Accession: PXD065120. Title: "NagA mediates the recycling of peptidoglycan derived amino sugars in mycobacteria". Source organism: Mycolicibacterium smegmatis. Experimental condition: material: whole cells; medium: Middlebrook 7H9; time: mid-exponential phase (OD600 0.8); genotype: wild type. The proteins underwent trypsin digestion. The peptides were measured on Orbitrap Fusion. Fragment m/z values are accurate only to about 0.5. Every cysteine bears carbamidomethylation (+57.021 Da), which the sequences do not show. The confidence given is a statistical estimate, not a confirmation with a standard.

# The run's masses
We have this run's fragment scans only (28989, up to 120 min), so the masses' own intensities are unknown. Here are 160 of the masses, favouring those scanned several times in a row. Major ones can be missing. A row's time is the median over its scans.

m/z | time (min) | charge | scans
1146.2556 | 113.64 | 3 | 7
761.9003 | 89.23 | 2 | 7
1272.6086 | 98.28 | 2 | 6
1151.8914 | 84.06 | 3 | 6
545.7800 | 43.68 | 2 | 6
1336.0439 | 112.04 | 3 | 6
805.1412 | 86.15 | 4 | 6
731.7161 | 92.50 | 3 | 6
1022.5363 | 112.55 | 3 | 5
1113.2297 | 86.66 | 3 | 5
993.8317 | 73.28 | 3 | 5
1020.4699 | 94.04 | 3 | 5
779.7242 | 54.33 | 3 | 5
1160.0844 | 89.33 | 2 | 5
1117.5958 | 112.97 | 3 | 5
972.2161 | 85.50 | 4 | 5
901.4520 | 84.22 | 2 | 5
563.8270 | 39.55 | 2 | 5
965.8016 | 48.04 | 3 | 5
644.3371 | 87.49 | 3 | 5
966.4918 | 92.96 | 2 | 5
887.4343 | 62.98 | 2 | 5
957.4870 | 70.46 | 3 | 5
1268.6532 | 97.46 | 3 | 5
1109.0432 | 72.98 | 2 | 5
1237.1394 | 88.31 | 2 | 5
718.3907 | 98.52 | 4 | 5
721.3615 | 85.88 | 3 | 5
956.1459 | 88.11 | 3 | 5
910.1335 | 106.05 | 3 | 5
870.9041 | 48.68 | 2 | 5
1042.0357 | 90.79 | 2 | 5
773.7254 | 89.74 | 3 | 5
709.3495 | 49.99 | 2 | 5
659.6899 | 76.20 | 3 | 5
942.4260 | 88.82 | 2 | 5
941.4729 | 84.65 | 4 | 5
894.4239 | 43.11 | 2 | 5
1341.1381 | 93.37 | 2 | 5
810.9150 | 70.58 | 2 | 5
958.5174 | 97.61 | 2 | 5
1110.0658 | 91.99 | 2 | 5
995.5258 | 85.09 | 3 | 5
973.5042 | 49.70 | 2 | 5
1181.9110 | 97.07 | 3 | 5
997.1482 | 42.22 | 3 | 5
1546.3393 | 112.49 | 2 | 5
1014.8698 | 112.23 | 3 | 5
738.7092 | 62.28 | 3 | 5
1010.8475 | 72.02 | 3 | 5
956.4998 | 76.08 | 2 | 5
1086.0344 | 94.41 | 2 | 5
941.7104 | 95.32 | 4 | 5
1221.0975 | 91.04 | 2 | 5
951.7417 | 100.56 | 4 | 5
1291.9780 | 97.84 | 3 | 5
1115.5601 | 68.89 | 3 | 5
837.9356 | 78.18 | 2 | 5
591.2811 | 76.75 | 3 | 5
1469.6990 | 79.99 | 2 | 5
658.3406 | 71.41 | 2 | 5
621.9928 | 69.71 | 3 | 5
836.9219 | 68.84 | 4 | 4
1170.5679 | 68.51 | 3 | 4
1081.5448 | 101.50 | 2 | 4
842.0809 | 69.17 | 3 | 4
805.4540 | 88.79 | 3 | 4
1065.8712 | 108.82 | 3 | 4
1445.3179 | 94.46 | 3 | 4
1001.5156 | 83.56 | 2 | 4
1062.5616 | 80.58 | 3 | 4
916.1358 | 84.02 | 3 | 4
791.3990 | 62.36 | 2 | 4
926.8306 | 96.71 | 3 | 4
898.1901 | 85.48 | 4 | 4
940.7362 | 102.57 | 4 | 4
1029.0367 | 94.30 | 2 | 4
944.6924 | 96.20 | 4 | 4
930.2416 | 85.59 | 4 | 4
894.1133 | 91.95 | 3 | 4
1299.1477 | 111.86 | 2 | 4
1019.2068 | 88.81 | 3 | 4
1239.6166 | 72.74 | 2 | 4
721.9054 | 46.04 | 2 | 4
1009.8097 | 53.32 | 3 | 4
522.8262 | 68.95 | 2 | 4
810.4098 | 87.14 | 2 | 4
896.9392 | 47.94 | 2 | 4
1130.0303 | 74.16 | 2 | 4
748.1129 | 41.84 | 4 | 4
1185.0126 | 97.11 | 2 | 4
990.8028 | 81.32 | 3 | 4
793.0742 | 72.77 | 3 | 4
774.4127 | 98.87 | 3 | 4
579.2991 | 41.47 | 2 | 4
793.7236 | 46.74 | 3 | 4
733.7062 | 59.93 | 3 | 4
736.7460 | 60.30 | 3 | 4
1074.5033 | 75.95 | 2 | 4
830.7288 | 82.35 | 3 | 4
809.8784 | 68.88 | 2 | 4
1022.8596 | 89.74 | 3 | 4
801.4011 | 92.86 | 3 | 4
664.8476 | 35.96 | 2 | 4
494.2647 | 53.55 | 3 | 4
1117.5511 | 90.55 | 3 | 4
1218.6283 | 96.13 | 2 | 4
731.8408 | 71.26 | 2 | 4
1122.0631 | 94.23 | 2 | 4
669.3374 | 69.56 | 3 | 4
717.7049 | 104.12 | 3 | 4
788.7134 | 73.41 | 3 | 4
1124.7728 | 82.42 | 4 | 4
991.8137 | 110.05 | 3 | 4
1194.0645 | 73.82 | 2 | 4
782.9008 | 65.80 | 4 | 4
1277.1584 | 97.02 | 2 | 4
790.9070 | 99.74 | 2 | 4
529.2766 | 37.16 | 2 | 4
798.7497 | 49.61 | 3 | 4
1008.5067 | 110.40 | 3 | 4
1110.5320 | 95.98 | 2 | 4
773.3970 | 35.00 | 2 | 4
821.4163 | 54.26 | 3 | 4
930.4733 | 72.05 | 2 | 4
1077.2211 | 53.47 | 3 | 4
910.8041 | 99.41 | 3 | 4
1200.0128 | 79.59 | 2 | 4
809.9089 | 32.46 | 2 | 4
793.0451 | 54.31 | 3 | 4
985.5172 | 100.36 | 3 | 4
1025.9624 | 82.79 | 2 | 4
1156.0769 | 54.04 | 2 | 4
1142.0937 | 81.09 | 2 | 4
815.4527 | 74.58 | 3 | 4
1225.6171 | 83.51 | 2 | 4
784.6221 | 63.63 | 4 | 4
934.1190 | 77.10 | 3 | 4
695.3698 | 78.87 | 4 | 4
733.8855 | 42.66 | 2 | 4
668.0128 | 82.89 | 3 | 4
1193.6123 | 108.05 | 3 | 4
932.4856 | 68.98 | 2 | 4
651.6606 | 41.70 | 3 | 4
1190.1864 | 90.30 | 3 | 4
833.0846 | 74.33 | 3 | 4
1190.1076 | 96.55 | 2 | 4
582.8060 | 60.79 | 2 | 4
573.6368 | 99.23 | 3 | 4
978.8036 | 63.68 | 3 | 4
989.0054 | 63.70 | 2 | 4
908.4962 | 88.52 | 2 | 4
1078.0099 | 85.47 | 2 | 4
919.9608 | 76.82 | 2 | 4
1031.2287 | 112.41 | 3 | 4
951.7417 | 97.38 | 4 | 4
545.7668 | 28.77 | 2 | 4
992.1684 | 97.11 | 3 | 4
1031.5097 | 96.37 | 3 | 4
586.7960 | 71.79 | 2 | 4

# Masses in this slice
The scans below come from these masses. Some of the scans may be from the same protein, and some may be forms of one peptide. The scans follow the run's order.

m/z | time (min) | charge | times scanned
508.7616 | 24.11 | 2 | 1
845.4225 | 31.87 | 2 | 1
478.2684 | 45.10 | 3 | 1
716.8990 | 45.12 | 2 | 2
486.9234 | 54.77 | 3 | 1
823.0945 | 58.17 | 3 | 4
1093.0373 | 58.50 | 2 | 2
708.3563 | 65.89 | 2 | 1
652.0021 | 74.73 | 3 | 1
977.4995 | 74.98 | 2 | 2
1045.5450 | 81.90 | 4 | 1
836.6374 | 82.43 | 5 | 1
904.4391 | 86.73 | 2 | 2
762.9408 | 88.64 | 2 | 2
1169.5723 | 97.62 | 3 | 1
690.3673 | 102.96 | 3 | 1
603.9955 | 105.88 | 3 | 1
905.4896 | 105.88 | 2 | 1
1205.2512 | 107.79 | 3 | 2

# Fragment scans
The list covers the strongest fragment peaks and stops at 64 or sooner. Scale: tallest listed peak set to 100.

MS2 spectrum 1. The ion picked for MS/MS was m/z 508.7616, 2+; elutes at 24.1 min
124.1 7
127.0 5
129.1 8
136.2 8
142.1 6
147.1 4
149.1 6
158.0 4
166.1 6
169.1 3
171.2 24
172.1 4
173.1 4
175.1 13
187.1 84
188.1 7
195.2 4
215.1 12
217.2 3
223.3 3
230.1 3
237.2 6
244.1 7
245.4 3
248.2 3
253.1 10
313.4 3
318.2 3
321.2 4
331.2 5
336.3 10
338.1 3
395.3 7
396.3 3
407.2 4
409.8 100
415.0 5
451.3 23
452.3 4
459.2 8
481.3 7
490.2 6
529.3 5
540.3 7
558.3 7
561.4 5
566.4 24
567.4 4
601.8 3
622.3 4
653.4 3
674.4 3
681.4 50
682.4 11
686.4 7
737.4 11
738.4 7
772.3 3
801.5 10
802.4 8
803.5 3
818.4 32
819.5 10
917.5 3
Peaks accounted for: 136.2 immonium Y | 171.2 a2+ | 175.1 y1+ | 318.2 b3-H2O+ | 321.2 y2-NH3+ | 336.3 b3+ | 409.8 y6++ | 451.3 y3+ or b4+ | 459.2 y7++ | 566.4 y4+ | 567.4 y4+ isotope | 681.4 y5+ | 682.4 y5+ isotope | 801.5 y6-NH3+ | 818.4 y6+ | 819.5 y6+ isotope | 917.5 y7+
Rank 1: VVHDDLYR
Posterior probability: 0.99
Source protein: Sulfurtransferase (MSMEG_3238, A0QXB3)

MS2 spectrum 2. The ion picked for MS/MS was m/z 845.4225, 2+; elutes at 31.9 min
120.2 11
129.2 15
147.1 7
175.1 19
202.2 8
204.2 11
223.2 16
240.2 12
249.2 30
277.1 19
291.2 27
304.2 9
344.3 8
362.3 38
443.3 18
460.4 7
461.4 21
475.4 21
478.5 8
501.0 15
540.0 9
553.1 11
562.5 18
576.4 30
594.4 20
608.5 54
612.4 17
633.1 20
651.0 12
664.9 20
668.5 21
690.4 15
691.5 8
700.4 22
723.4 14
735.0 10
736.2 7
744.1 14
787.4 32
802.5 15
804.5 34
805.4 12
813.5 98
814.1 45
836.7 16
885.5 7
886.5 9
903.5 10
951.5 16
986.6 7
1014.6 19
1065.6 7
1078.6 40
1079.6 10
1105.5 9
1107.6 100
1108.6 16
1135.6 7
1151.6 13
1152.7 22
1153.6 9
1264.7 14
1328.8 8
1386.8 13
Peaks accounted for: 120.2 a1+ | 129.2 y1-H2O+ | 147.1 y1+ | 204.2 y2+ | 291.2 y3+ | 304.2 b2+ | 344.3 y4-H2O+ | 362.3 y4+ | 475.4 y5+ | 540.0 b9++ | 594.4 y6-H2O+ | 608.5 b10++ | 612.4 y6+ | 664.9 b11++ | 700.4 b12++ | 744.1 b13++ | 787.4 b7+ | 836.7 precursor-H2O++ | 885.5 y8-H2O+ | 886.5 y8-NH3+ | 903.5 y8+ | 1078.6 b9+ | 1079.6 b9+ isotope | 1105.5 y10+ | 1328.8 b11+ | 1386.8 y13+
Rank 1: M[+15.9949]RPALSDYQHLASGK
Posterior probability: 0.99
Source protein: Phosphoribosylaminoimidazole-succinocarboxamide synthase (purC, A0R4I0)

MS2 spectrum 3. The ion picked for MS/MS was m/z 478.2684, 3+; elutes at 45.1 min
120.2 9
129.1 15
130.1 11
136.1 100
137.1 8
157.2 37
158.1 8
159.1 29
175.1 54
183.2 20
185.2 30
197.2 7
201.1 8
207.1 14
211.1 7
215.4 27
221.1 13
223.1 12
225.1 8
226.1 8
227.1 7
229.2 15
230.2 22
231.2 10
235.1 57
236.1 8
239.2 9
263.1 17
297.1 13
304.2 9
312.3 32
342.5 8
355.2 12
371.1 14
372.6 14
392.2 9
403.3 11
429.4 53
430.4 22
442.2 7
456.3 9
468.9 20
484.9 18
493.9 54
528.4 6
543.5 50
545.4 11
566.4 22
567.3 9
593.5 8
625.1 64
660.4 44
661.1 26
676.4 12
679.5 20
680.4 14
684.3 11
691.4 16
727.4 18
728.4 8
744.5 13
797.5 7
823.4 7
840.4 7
Peaks accounted for: 136.1 immonium Y | 157.2 a2+ or y1-H2O+ | 175.1 y1+ | 185.2 b2+ | 372.6 y7++ | 429.4 y8++ | 493.9 y9++ | 528.4 y4-NH3+ | 543.5 y10++ | 545.4 y4+ | 625.1 y11++ | 660.4 y12++ | 744.5 y7+ | 840.4 y8-NH3+
Rank 1: IAYVEIGAADVRR
Posterior probability: 0.99
Source protein: ATP-binding protein (MSMEG_1934, A0QTR2)

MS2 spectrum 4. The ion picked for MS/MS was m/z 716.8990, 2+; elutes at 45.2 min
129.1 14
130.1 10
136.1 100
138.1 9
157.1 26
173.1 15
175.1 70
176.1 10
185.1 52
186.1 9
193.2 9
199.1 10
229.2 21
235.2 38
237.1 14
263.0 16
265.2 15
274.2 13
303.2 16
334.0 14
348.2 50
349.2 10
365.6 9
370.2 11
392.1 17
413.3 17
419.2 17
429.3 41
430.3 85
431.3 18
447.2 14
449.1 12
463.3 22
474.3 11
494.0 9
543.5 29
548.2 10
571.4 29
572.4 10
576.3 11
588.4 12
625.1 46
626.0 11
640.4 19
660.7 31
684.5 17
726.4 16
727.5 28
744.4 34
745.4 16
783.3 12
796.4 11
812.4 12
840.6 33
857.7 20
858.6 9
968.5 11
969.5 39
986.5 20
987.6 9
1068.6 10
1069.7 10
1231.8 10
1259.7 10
Same neutral mass as scan 3, at another charge and at about the same time. Shared peaks include that scan's b2+, y1+, y7+, y9++, y10++, y11++ and y12++.
Peaks accounted for: 136.1 immonium Y | 157.1 a2+ or y1-H2O+ | 175.1 y1+ | 185.1 b2+ | 348.2 b3+ | 419.2 a4+ | 429.3 y8++ or b4-H2O+ | 430.3 y3+ | 431.3 y3+ isotope | 447.2 b4+ | 494.0 y9++ | 543.5 y10++ | 548.2 a5+ | 576.3 b5+ | 625.1 y11++ | 660.7 y12++ | 726.4 y7-H2O+ | 744.4 y7+ | 745.4 y7+ isotope | 968.5 y9-H2O+ | 969.5 y9-NH3+ | 986.5 y9+ | 987.6 y9+ isotope | 1068.6 y10-NH3+
Rank 1: IAYVEIGAADVRR
Posterior probability: 0.99
Source protein: ATP-binding protein (MSMEG_1934, A0QTR2)

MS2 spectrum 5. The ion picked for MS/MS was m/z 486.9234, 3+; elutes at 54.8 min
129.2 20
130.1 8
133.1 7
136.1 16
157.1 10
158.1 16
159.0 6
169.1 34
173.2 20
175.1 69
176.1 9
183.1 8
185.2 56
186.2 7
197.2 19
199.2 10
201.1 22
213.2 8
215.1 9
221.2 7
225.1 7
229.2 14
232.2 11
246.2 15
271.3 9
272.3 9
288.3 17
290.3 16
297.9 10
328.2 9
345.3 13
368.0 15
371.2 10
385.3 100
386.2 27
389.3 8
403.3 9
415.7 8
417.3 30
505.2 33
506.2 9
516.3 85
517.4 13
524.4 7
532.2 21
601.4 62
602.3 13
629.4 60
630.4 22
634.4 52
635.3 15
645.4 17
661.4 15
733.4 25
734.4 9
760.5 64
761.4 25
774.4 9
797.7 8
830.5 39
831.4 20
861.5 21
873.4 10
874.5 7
Peaks accounted for: 129.2 a1+ | 157.1 y1-H2O+ | 173.2 y3++ | 175.1 y1+ | 229.2 y2-NH3+ | 246.2 y2+ | 328.2 y3-NH3+ | 345.3 y3+ | 385.3 b3+ | 386.2 b3+ isotope | 415.7 y7++ | 505.2 y4+ | 506.2 y4+ isotope | 516.3 b4+ | 517.4 b4+ isotope | 601.4 a5+ | 629.4 b5+ | 630.4 b5+ isotope | 634.4 y5+ | 635.3 y5+ isotope | 733.4 y6+ | 734.4 y6+ isotope | 830.5 y7+ | 831.4 y7+ isotope
Rank 1: RLDMLPVECVAR
Posterior probability: 0.99
Source protein: Phosphoribosylaminoimidazole-succinocarboxamide synthase (purC, A0R4I0)

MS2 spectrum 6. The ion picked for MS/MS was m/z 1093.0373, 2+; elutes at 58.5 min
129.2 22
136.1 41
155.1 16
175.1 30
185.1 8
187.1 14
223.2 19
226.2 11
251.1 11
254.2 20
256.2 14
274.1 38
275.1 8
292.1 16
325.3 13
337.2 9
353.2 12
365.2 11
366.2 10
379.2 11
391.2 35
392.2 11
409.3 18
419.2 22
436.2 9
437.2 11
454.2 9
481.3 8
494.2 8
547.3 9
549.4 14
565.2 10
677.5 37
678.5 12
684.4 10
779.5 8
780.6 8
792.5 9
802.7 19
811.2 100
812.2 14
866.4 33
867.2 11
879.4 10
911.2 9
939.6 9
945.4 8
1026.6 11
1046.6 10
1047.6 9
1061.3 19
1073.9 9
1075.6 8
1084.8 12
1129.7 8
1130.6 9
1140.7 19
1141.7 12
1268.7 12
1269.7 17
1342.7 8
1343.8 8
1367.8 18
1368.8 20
Peaks accounted for: 136.1 immonium Y | 175.1 y1+ | 187.1 b2+ | 256.2 b3-H2O+ | 274.1 b3+ | 409.3 a4+ | 419.2 b4-H2O+ | 437.2 b4+ | 547.3 b5-H2O+ | 549.4 y4+ | 565.2 b5+ | 677.5 y5+ | 678.5 y5+ isotope | 684.4 y11++ | 792.5 y6+ | 811.2 y14++ | 939.6 y7+ | 1026.6 y8+ | 1140.7 y9+ | 1141.7 y9+ isotope | 1268.7 y10+ | 1367.8 y11+
Rank 1: ADSYQPGVVQNSFDKQFVR
Posterior probability: 0.99
Source protein: Phosphoribosylaminoimidazole-succinocarboxamide synthase (purC, A0R4I0)

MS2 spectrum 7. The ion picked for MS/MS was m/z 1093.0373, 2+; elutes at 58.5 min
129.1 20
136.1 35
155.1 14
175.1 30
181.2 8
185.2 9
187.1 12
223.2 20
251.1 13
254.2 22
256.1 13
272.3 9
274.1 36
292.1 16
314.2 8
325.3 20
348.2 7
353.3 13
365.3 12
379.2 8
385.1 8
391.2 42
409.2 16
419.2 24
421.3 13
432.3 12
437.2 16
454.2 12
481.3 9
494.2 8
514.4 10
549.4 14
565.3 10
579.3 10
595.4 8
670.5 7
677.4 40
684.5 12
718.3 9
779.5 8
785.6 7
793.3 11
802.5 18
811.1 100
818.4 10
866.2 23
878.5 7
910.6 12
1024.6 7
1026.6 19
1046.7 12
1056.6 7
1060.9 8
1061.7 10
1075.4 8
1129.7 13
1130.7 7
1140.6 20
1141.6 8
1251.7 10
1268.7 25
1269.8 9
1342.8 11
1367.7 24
The same precursor as scan 6 and at about the same time. Shared peaks include that scan's y4+, y5+, y8+, y9+, y10+, y11+, y11++ and y14++.
Peaks accounted for: 136.1 immonium Y | 175.1 y1+ | 187.1 b2+ | 256.1 b3-H2O+ | 274.1 b3+ | 409.2 a4+ | 419.2 b4-H2O+ | 421.3 y3+ | 437.2 b4+ | 549.4 y4+ | 565.3 b5+ | 677.4 y5+ | 684.5 y11++ | 811.1 y14++ | 818.4 b8+ | 1026.6 y8+ | 1140.6 y9+ | 1268.7 y10+ | 1269.8 y10+ isotope | 1367.7 y11+
Rank 1: ADSYQPGVVQNSFDKQFVR
Posterior probability: 0.99
Source protein: Phosphoribosylaminoimidazole-succinocarboxamide synthase (purC, A0R4I0)

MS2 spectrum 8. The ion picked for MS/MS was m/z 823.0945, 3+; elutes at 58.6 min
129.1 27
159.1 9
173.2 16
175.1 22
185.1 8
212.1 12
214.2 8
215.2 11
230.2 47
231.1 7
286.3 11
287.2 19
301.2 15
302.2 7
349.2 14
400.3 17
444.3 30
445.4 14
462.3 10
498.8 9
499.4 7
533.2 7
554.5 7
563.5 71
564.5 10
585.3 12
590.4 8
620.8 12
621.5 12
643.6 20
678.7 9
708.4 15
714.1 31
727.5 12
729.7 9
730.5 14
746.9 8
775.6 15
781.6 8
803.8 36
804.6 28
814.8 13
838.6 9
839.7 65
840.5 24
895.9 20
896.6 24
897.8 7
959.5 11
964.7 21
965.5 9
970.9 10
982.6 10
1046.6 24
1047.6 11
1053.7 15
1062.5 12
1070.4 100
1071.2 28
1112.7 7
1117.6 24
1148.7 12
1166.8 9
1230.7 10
Peaks accounted for: 173.2 b2+ or y3++ | 175.1 y1+ | 212.1 b3-H2O+ | 214.2 y2-H2O+ | 230.2 b3+ | 301.2 a4+ | 444.3 y4+ | 498.8 y9++ | 563.5 y10++ | 643.6 y18+++ | 678.7 y12++ | 714.1 y20+++ | 746.9 y21+++ | 775.6 y14++ | 803.8 y15++ | 839.7 y16++ | 840.5 y8+ | 895.9 y17++ | 964.7 y18++ | 1070.4 y20++ | 1112.7 b12+
Rank 1: TAGVPNHLAGPPDDERIPADVLGR
Posterior probability: 0.99
Source protein: Phosphoribosylaminoimidazole-succinocarboxamide synthase (purC, A0R4I0)

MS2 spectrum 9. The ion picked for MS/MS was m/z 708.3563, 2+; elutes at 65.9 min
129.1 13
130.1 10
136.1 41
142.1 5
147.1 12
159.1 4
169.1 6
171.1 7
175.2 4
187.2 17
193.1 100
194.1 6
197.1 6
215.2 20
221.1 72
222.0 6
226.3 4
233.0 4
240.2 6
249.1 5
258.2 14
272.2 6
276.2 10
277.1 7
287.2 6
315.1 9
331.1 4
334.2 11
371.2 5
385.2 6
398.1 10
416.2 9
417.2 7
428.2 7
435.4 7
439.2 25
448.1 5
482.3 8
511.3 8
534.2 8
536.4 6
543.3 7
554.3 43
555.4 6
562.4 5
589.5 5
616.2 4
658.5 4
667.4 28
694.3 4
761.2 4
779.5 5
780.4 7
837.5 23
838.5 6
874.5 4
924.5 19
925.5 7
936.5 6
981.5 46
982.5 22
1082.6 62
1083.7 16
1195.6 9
Peaks accounted for: 129.1 y1-H2O+ | 136.1 immonium Y | 147.1 y1+ | 193.1 a2+ | 221.1 b2+ | 258.2 y2-H2O+ | 276.2 y2+ | 334.2 b3+ | 439.2 y3+ | 554.3 y4+ | 555.4 y4+ isotope | 667.4 y5+ | 780.4 y6+ | 837.5 y7+ | 838.5 y7+ isotope | 924.5 y8+ | 925.5 y8+ isotope | 981.5 y9+ | 982.5 y9+ isotope | 1082.6 y10+ | 1083.7 y10+ isotope | 1195.6 y11+
Rank 1: GYLTGSGLIDYEK
Posterior probability: 0.99
Source protein: Phosphoribosylaminoimidazole-succinocarboxamide synthase (purC, A0R4I0)

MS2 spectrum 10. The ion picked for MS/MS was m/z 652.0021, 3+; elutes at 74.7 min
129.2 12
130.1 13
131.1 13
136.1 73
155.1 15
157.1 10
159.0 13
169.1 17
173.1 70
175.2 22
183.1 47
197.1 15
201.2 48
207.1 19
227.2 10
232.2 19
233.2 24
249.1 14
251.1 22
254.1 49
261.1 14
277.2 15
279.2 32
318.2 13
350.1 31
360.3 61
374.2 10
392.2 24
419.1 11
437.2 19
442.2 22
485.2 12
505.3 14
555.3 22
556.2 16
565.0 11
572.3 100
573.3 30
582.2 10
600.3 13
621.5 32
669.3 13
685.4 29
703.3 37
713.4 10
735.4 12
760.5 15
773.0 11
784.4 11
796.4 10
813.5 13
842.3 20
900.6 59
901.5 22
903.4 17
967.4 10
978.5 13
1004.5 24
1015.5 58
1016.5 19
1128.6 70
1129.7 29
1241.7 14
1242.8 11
Peaks accounted for: 136.1 immonium Y | 157.1 y1-H2O+ | 173.1 a2+ | 175.2 y1+ | 183.1 b2-H2O+ | 201.2 b2+ | 232.2 y2+ | 254.1 b3-H2O+ | 360.3 y3+ | 555.3 y5-NH3+ | 565.0 y10++ | 572.3 y5+ | 573.3 y5+ isotope | 621.5 y11++ | 685.4 y6+ | 703.3 y12++ | 713.4 b6+ | 760.5 y13++ | 813.5 y7+ | 900.6 y8+ | 901.5 y8+ isotope | 1015.5 y9+ | 1016.5 y9+ isotope | 1128.6 y10+ | 1129.7 y10+ isotope | 1241.7 y11+ | 1242.8 y11+ isotope
Rank 1: ISAYDYILDSQIPDKGR
Posterior probability: 0.99
Source protein: Phosphoribosylaminoimidazole-succinocarboxamide synthase (purC, A0R4I0)

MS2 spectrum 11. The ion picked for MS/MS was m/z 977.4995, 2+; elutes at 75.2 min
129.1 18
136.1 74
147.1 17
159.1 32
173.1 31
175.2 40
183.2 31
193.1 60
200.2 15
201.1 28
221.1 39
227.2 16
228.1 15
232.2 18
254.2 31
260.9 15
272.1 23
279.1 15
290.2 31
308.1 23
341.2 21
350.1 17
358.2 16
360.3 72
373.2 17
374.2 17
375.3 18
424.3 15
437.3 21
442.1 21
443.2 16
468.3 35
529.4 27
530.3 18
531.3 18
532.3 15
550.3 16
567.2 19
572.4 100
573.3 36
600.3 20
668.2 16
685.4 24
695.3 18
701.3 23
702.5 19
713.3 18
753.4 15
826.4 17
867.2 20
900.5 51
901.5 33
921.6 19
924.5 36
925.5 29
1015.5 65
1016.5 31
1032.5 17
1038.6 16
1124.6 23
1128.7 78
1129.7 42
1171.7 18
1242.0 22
Same neutral mass as scan 10, at another charge and at about the same time. Shared peaks include that scan's y1+, y2+, y3+, y5+, y6+, y8+, y9+ and y10+.
Peaks accounted for: 136.1 immonium Y | 173.1 a2+ | 175.2 y1+ | 183.2 b2-H2O+ | 201.1 b2+ | 232.2 y2+ | 254.2 b3-H2O+ | 272.1 b3+ | 360.3 y3+ | 550.3 b5+ | 572.4 y5+ | 573.3 y5+ isotope | 685.4 y6+ | 695.3 b6-H2O+ | 713.3 b6+ | 826.4 b7+ | 900.5 y8+ | 901.5 y8+ isotope | 1015.5 y9+ | 1016.5 y9+ isotope | 1128.7 y10+ | 1129.7 y10+ isotope
Rank 1: ISAYDYILDSQIPDKGR
Posterior probability: 0.99
Source protein: Phosphoribosylaminoimidazole-succinocarboxamide synthase (purC, A0R4I0)

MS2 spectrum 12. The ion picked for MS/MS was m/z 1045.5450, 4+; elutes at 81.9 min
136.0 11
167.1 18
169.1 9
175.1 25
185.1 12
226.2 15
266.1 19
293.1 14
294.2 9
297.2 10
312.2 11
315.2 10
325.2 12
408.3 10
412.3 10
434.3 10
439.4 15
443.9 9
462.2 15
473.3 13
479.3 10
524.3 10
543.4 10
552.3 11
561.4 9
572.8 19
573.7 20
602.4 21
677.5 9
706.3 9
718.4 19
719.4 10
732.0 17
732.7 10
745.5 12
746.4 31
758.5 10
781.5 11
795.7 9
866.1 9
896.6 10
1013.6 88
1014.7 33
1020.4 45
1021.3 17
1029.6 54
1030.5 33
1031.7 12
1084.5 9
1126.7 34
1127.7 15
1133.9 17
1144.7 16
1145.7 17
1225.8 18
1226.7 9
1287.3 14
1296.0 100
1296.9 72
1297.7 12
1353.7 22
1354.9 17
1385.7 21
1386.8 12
Peaks accounted for: 175.1 y1+ | 408.3 b7++ | 473.3 y4+ or b4-NH3+ | 561.4 a5+ | 572.8 y10++ | 602.4 y5+ | 677.5 b13++ | 718.4 b6+ | 719.4 b6+ isotope | 795.7 b15++ | 1020.4 y19++ | 1029.6 b9+ | 1030.5 b9+ isotope | 1126.7 b10+ | 1127.7 b10+ isotope | 1133.9 y21++ | 1144.7 y10+ | 1225.8 b11+ | 1226.7 b11+ isotope | 1296.0 y25++ | 1353.7 b13+ | 1354.9 b13+ isotope
Rank 1: FRGEVEPVDPVAGHVPGAVNLPSTGLLNPDGTLRDEAQVR
Posterior probability: 0.99
Source protein: Sulfurtransferase (MSMEG_3238, A0QXB3)

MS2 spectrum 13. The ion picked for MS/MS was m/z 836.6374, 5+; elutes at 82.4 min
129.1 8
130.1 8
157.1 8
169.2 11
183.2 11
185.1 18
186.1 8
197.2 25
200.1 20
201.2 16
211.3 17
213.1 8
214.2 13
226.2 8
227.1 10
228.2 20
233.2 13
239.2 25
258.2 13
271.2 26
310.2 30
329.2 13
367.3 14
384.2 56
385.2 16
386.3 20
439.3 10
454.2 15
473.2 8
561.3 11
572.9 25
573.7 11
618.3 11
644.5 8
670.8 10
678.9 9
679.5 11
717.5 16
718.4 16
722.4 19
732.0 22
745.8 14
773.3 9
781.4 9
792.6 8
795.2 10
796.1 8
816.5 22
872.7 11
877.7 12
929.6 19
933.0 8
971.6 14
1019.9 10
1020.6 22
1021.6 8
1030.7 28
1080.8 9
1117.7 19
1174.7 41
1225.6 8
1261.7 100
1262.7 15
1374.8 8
Peaks accounted for: 157.1 y1-H2O+ | 384.2 y3-H2O+ | 385.2 y3-H2O+ isotope | 561.3 a5+ | 572.9 y10++ | 678.9 y12++ | 717.5 y6+ | 745.8 b14++ | 792.6 y14++ | 872.7 b17++ | 877.7 y16++ | 971.6 y18++ | 1225.6 b11+
Rank 1: FRGEVEPVDPVAGHVPGAVNLPSTGLLNPDGTLRDEAQVR
Posterior probability: 0.90
Source protein: Sulfurtransferase (MSMEG_3238, A0QXB3)

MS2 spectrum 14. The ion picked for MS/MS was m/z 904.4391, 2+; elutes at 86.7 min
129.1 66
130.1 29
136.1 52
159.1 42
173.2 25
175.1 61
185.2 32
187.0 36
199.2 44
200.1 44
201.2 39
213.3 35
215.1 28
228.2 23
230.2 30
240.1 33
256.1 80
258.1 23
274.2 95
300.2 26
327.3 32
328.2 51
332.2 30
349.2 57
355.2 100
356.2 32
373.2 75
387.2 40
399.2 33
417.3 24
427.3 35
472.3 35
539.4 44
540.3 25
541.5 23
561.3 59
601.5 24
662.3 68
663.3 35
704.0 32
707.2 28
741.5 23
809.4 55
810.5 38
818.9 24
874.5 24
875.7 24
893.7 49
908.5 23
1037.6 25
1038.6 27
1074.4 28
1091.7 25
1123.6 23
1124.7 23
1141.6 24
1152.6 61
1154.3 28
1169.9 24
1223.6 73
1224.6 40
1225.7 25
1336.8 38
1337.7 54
Peaks accounted for: 173.2 b2+ | 175.1 y1+ | 256.1 b3-H2O+ | 274.2 b3+ | 332.2 y3-NH3+ | 349.2 y3+ | 355.2 b4-H2O+ | 356.2 b4-H2O+ isotope | 373.2 b4+ | 472.3 b5+ | 561.3 y5+ | 662.3 y6+ | 663.3 y6+ isotope | 809.4 y7+ | 908.5 y8+ | 1037.6 y9+ | 1152.6 y10+ | 1223.6 y11+ | 1224.6 y11+ isotope | 1336.8 y12+
Rank 1: DGTVVLADEVFTPDSSR
Posterior probability: 0.99
Source protein: Phosphoribosylaminoimidazole-succinocarboxamide synthase (purC, A0R4I0)

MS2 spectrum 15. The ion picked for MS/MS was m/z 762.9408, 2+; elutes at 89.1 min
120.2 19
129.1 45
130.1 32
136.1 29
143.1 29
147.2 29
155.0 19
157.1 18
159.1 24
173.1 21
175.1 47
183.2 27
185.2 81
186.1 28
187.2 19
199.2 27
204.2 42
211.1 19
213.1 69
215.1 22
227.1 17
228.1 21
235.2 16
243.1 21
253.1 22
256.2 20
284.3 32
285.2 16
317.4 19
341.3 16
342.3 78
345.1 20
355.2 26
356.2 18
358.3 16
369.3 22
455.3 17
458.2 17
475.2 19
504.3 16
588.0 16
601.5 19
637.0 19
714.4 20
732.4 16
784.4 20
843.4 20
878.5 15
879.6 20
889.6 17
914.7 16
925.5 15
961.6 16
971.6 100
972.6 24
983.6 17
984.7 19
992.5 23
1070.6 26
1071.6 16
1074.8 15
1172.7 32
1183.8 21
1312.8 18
Peaks accounted for: 157.1 y1-H2O+ | 175.1 y1+ | 185.2 a2+ | 213.1 b2+ | 342.3 b3+ | 455.3 b4+ | 601.5 y5+ | 714.4 y6+ | 843.4 y7+ | 914.7 y8+ | 971.6 y9+ | 972.6 y9+ isotope | 1070.6 y10+ | 1071.6 y10+ isotope | 1183.8 y11+ | 1312.8 y12+
Rank 1: VIELVGAELANQLR
Posterior probability: 0.99
Source protein: Phosphoribosylaminoimidazole-succinocarboxamide synthase (purC, A0R4I0)

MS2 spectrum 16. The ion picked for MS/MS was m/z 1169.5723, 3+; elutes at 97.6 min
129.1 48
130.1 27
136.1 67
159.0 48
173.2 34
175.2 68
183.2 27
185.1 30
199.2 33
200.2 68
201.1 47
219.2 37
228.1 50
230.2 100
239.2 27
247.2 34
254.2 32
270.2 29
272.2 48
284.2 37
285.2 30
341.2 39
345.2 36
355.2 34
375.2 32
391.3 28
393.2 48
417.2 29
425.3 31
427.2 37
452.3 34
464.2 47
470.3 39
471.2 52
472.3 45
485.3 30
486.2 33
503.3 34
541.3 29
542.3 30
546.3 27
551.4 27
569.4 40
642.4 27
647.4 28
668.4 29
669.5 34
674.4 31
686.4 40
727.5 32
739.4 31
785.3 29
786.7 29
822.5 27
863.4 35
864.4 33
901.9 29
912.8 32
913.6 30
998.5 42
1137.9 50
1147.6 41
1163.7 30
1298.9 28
Peaks accounted for: 136.1 immonium Y | 159.0 immonium W | 173.2 b2+ | 175.2 y1+ | 272.2 b3+ | 470.3 b5+ | 541.3 a6+ | 551.4 b6-H2O+ | 569.4 b6+ | 642.4 y7-NH3+ | 668.4 b7+ | 1163.7 precursor-H2O+++
Rank 1: DGVPTVVYDDWNRAGSARAWWCLTAAGISGVR
Posterior probability: 0.90
Source protein: Sulfurtransferase (MSMEG_3238, A0QXB3)

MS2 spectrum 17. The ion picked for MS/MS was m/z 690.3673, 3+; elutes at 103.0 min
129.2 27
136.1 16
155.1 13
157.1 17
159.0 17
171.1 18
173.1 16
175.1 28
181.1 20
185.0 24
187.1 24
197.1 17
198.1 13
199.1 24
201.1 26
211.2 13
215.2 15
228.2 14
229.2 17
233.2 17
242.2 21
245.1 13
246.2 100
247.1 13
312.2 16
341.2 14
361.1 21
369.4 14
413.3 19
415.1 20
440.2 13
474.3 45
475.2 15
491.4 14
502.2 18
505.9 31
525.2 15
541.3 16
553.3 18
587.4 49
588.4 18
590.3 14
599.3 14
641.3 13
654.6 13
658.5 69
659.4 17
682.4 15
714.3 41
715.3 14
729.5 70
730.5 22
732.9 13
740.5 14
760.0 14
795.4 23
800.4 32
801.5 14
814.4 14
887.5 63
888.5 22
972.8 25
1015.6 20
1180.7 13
Peaks accounted for: 129.2 b2+ | 157.1 y1-H2O+ | 175.1 y1+ | 181.1 y3++ | 228.2 y2-H2O+ | 229.2 y2-NH3+ | 242.2 b3+ | 246.2 y2+ | 361.1 y3+ | 440.2 b5+ | 474.3 y4+ | 475.2 y4+ isotope | 553.3 b6+ | 587.4 y5+ | 588.4 y5+ isotope | 658.5 y6+ | 659.4 y6+ isotope | 729.5 y7+ | 730.5 y7+ isotope | 732.9 b16-H2O++ | 800.4 y8+ | 801.5 y8+ isotope | 887.5 y9+ | 888.5 y9+ isotope | 1015.6 y10+
Rank 1: GALPTLTADDVQSAAALIDAR
Posterior probability: 0.99
Source protein: Sulfurtransferase (MSMEG_3238, A0QXB3)

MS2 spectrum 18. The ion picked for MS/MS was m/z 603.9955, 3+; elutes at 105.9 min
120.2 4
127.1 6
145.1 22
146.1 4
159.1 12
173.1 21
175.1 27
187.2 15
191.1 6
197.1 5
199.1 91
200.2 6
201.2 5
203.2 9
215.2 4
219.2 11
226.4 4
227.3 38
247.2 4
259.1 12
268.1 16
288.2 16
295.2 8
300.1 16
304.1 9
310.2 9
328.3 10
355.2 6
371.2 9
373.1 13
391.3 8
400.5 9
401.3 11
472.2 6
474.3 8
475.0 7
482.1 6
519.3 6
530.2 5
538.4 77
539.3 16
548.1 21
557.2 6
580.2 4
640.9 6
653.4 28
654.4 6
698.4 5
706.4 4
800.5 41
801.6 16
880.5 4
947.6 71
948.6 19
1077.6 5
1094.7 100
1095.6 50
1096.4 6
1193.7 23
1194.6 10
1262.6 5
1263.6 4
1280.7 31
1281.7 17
Peaks accounted for: 120.2 immonium F | 175.1 y1+ | 199.1 a2+ | 227.3 b2+ | 288.2 y2+ | 310.2 b3-H2O+ | 328.3 b3+ | 371.2 a4+ | 401.3 y3+ | 474.3 y7++ | 530.2 b5+ | 538.4 y4+ | 539.3 y4+ isotope | 548.1 y8++ | 640.9 y10++ | 653.4 y5+ | 654.4 y5+ isotope | 698.4 b7-H2O+ | 706.4 y11++ | 800.5 y6+ | 801.6 y6+ isotope | 947.6 y7+ | 948.6 y7+ isotope | 1077.6 y8-NH3+ | 1094.7 y8+ | 1095.6 y8+ isotope | 1193.7 y9+ | 1194.6 y9+ isotope | 1280.7 y10+ | 1281.7 y10+ isotope
Rank 1: ILTAMSVFFFDHLLR
Posterior probability: 0.99
Source protein: Phosphoribosylaminoimidazole-succinocarboxamide synthase (purC, A0R4I0)

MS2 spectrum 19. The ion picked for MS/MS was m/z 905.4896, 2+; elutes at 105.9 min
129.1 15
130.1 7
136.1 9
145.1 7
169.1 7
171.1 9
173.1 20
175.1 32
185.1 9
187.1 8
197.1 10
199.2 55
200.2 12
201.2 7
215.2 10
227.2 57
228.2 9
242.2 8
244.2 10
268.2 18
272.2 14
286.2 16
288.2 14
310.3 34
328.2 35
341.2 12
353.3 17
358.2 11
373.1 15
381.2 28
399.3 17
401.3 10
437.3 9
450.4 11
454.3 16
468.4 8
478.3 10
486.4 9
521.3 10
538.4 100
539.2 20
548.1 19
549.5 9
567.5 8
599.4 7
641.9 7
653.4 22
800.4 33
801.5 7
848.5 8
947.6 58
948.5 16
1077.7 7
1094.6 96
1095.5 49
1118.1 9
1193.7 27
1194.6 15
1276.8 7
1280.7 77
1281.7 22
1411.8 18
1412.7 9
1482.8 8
Same neutral mass as scan 18, in a different charge state and at about the same time. Recurring here: scan 18's y4+, y5+, y6+, y7+, y8+, y8++, y9+ and y10+.
Peaks accounted for: 175.1 y1+ | 199.2 a2+ | 227.2 b2+ | 288.2 y2+ | 310.3 b3-H2O+ | 328.2 b3+ | 381.2 b4-H2O+ | 399.3 b4+ | 401.3 y3+ | 521.3 y4-NH3+ | 538.4 y4+ | 539.2 y4+ isotope | 548.1 y8++ | 599.4 b6-H2O+ | 653.4 y5+ | 800.4 y6+ | 801.5 y6+ isotope | 947.6 y7+ | 948.5 y7+ isotope | 1077.7 y8-NH3+ | 1094.6 y8+ | 1095.5 y8+ isotope | 1193.7 y9+ | 1194.6 y9+ isotope | 1280.7 y10+ | 1281.7 y10+ isotope | 1411.8 y11+ | 1412.7 y11+ isotope | 1482.8 y12+
Rank 1: ILTAMSVFFFDHLLR
Posterior probability: 0.99
Source protein: Phosphoribosylaminoimidazole-succinocarboxamide synthase (purC, A0R4I0)

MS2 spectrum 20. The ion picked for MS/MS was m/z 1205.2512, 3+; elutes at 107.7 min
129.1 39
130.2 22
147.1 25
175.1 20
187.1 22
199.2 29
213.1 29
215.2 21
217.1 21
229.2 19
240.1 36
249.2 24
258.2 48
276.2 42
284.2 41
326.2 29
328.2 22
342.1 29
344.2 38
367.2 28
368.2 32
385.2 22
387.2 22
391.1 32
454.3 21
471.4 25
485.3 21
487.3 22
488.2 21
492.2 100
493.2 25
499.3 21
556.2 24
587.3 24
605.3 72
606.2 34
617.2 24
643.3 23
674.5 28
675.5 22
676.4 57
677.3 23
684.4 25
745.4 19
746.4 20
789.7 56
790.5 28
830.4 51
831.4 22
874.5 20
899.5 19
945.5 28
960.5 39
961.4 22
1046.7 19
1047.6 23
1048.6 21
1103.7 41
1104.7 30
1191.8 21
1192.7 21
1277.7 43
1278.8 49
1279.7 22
Peaks accounted for: 129.1 y1-H2O+ | 147.1 y1+ | 215.2 a2+ | 276.2 y2+ | 326.2 b3-H2O+ | 344.2 b3+ | 391.1 y3+ | 492.2 y4+ | 493.2 y4+ isotope | 587.3 b5-H2O+ or y5-H2O+ | 605.3 y5+ or b5+ | 676.4 y6+ | 677.3 y6+ isotope | 745.4 b7-H2O+ | 746.4 b7-NH3+ | 789.7 y7+ | 874.5 b8-NH3+ | 945.5 y9+ | 1046.7 y10+ | 1047.6 a10+ | 1103.7 y11+ | 1104.7 y11+ isotope | 1277.7 y13+
Rank 1: ELTFNSAQSPTEVEQQFTDALSSGTGVLALTDEK
Posterior probability: 0.90
Source protein: ATP-binding protein (MSMEG_1934, A0QTR2)

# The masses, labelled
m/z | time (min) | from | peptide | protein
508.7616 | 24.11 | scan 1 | VVHDDLYR | Sulfurtransferase (A0QXB3)
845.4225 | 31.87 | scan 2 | M[+15.9949]RPALSDYQHLASGK | purC
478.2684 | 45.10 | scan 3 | IAYVEIGAADVRR | ATP-binding protein (A0QTR2)
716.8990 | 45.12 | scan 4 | IAYVEIGAADVRR | ATP-binding protein (A0QTR2)
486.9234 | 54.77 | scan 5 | RLDMLPVECVAR | purC
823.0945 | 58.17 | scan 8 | TAGVPNHLAGPPDDERIPADVLGR | purC
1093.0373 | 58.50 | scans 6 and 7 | ADSYQPGVVQNSFDKQFVR | purC
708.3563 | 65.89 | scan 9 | GYLTGSGLIDYEK | purC
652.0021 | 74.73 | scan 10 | ISAYDYILDSQIPDKGR | purC
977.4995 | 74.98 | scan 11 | ISAYDYILDSQIPDKGR | purC
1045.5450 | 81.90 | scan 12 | FRGEVEPVDPVAGHVPGAVNLPSTGLLNPDGTLRDEAQVR | Sulfurtransferase (A0QXB3)
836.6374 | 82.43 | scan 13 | FRGEVEPVDPVAGHVPGAVNLPSTGLLNPDGTLRDEAQVR | Sulfurtransferase (A0QXB3)
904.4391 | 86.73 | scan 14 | DGTVVLADEVFTPDSSR | purC
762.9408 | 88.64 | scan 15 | VIELVGAELANQLR | purC
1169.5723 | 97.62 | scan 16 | DGVPTVVYDDWNRAGSARAWWCLTAAGISGVR | Sulfurtransferase (A0QXB3)
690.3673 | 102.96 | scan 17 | GALPTLTADDVQSAAALIDAR | Sulfurtransferase (A0QXB3)
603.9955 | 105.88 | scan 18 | ILTAMSVFFFDHLLR | purC
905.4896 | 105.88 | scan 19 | ILTAMSVFFFDHLLR | purC
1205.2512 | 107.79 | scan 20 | ELTFNSAQSPTEVEQQFTDALSSGTGVLALTDEK | ATP-binding protein (A0QTR2)

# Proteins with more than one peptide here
- Scans 1, 12, 13, 16 and 17: 4 peptides of Sulfurtransferase (MSMEG_3238, A0QXB3). These scans cover residues 90-121, 151-179 and 184-223 of its 286 residues.
- Scans 2, 5, 6, 7, 8, 9, 10, 11, 14, 15, 18 and 19: 9 peptides of Phosphoribosylaminoimidazole-succinocarboxamide synthase (purC, A0R4I0). These scans cover residues 1-15, 35-90, 96-120, 164-177, 210-226 and 230-248 of its 299 residues.
- Scans 3, 4 and 20: 2 peptides of ATP-binding protein (MSMEG_1934, A0QTR2). These scans cover residues 13-46 and 57-69 of its 79 residues.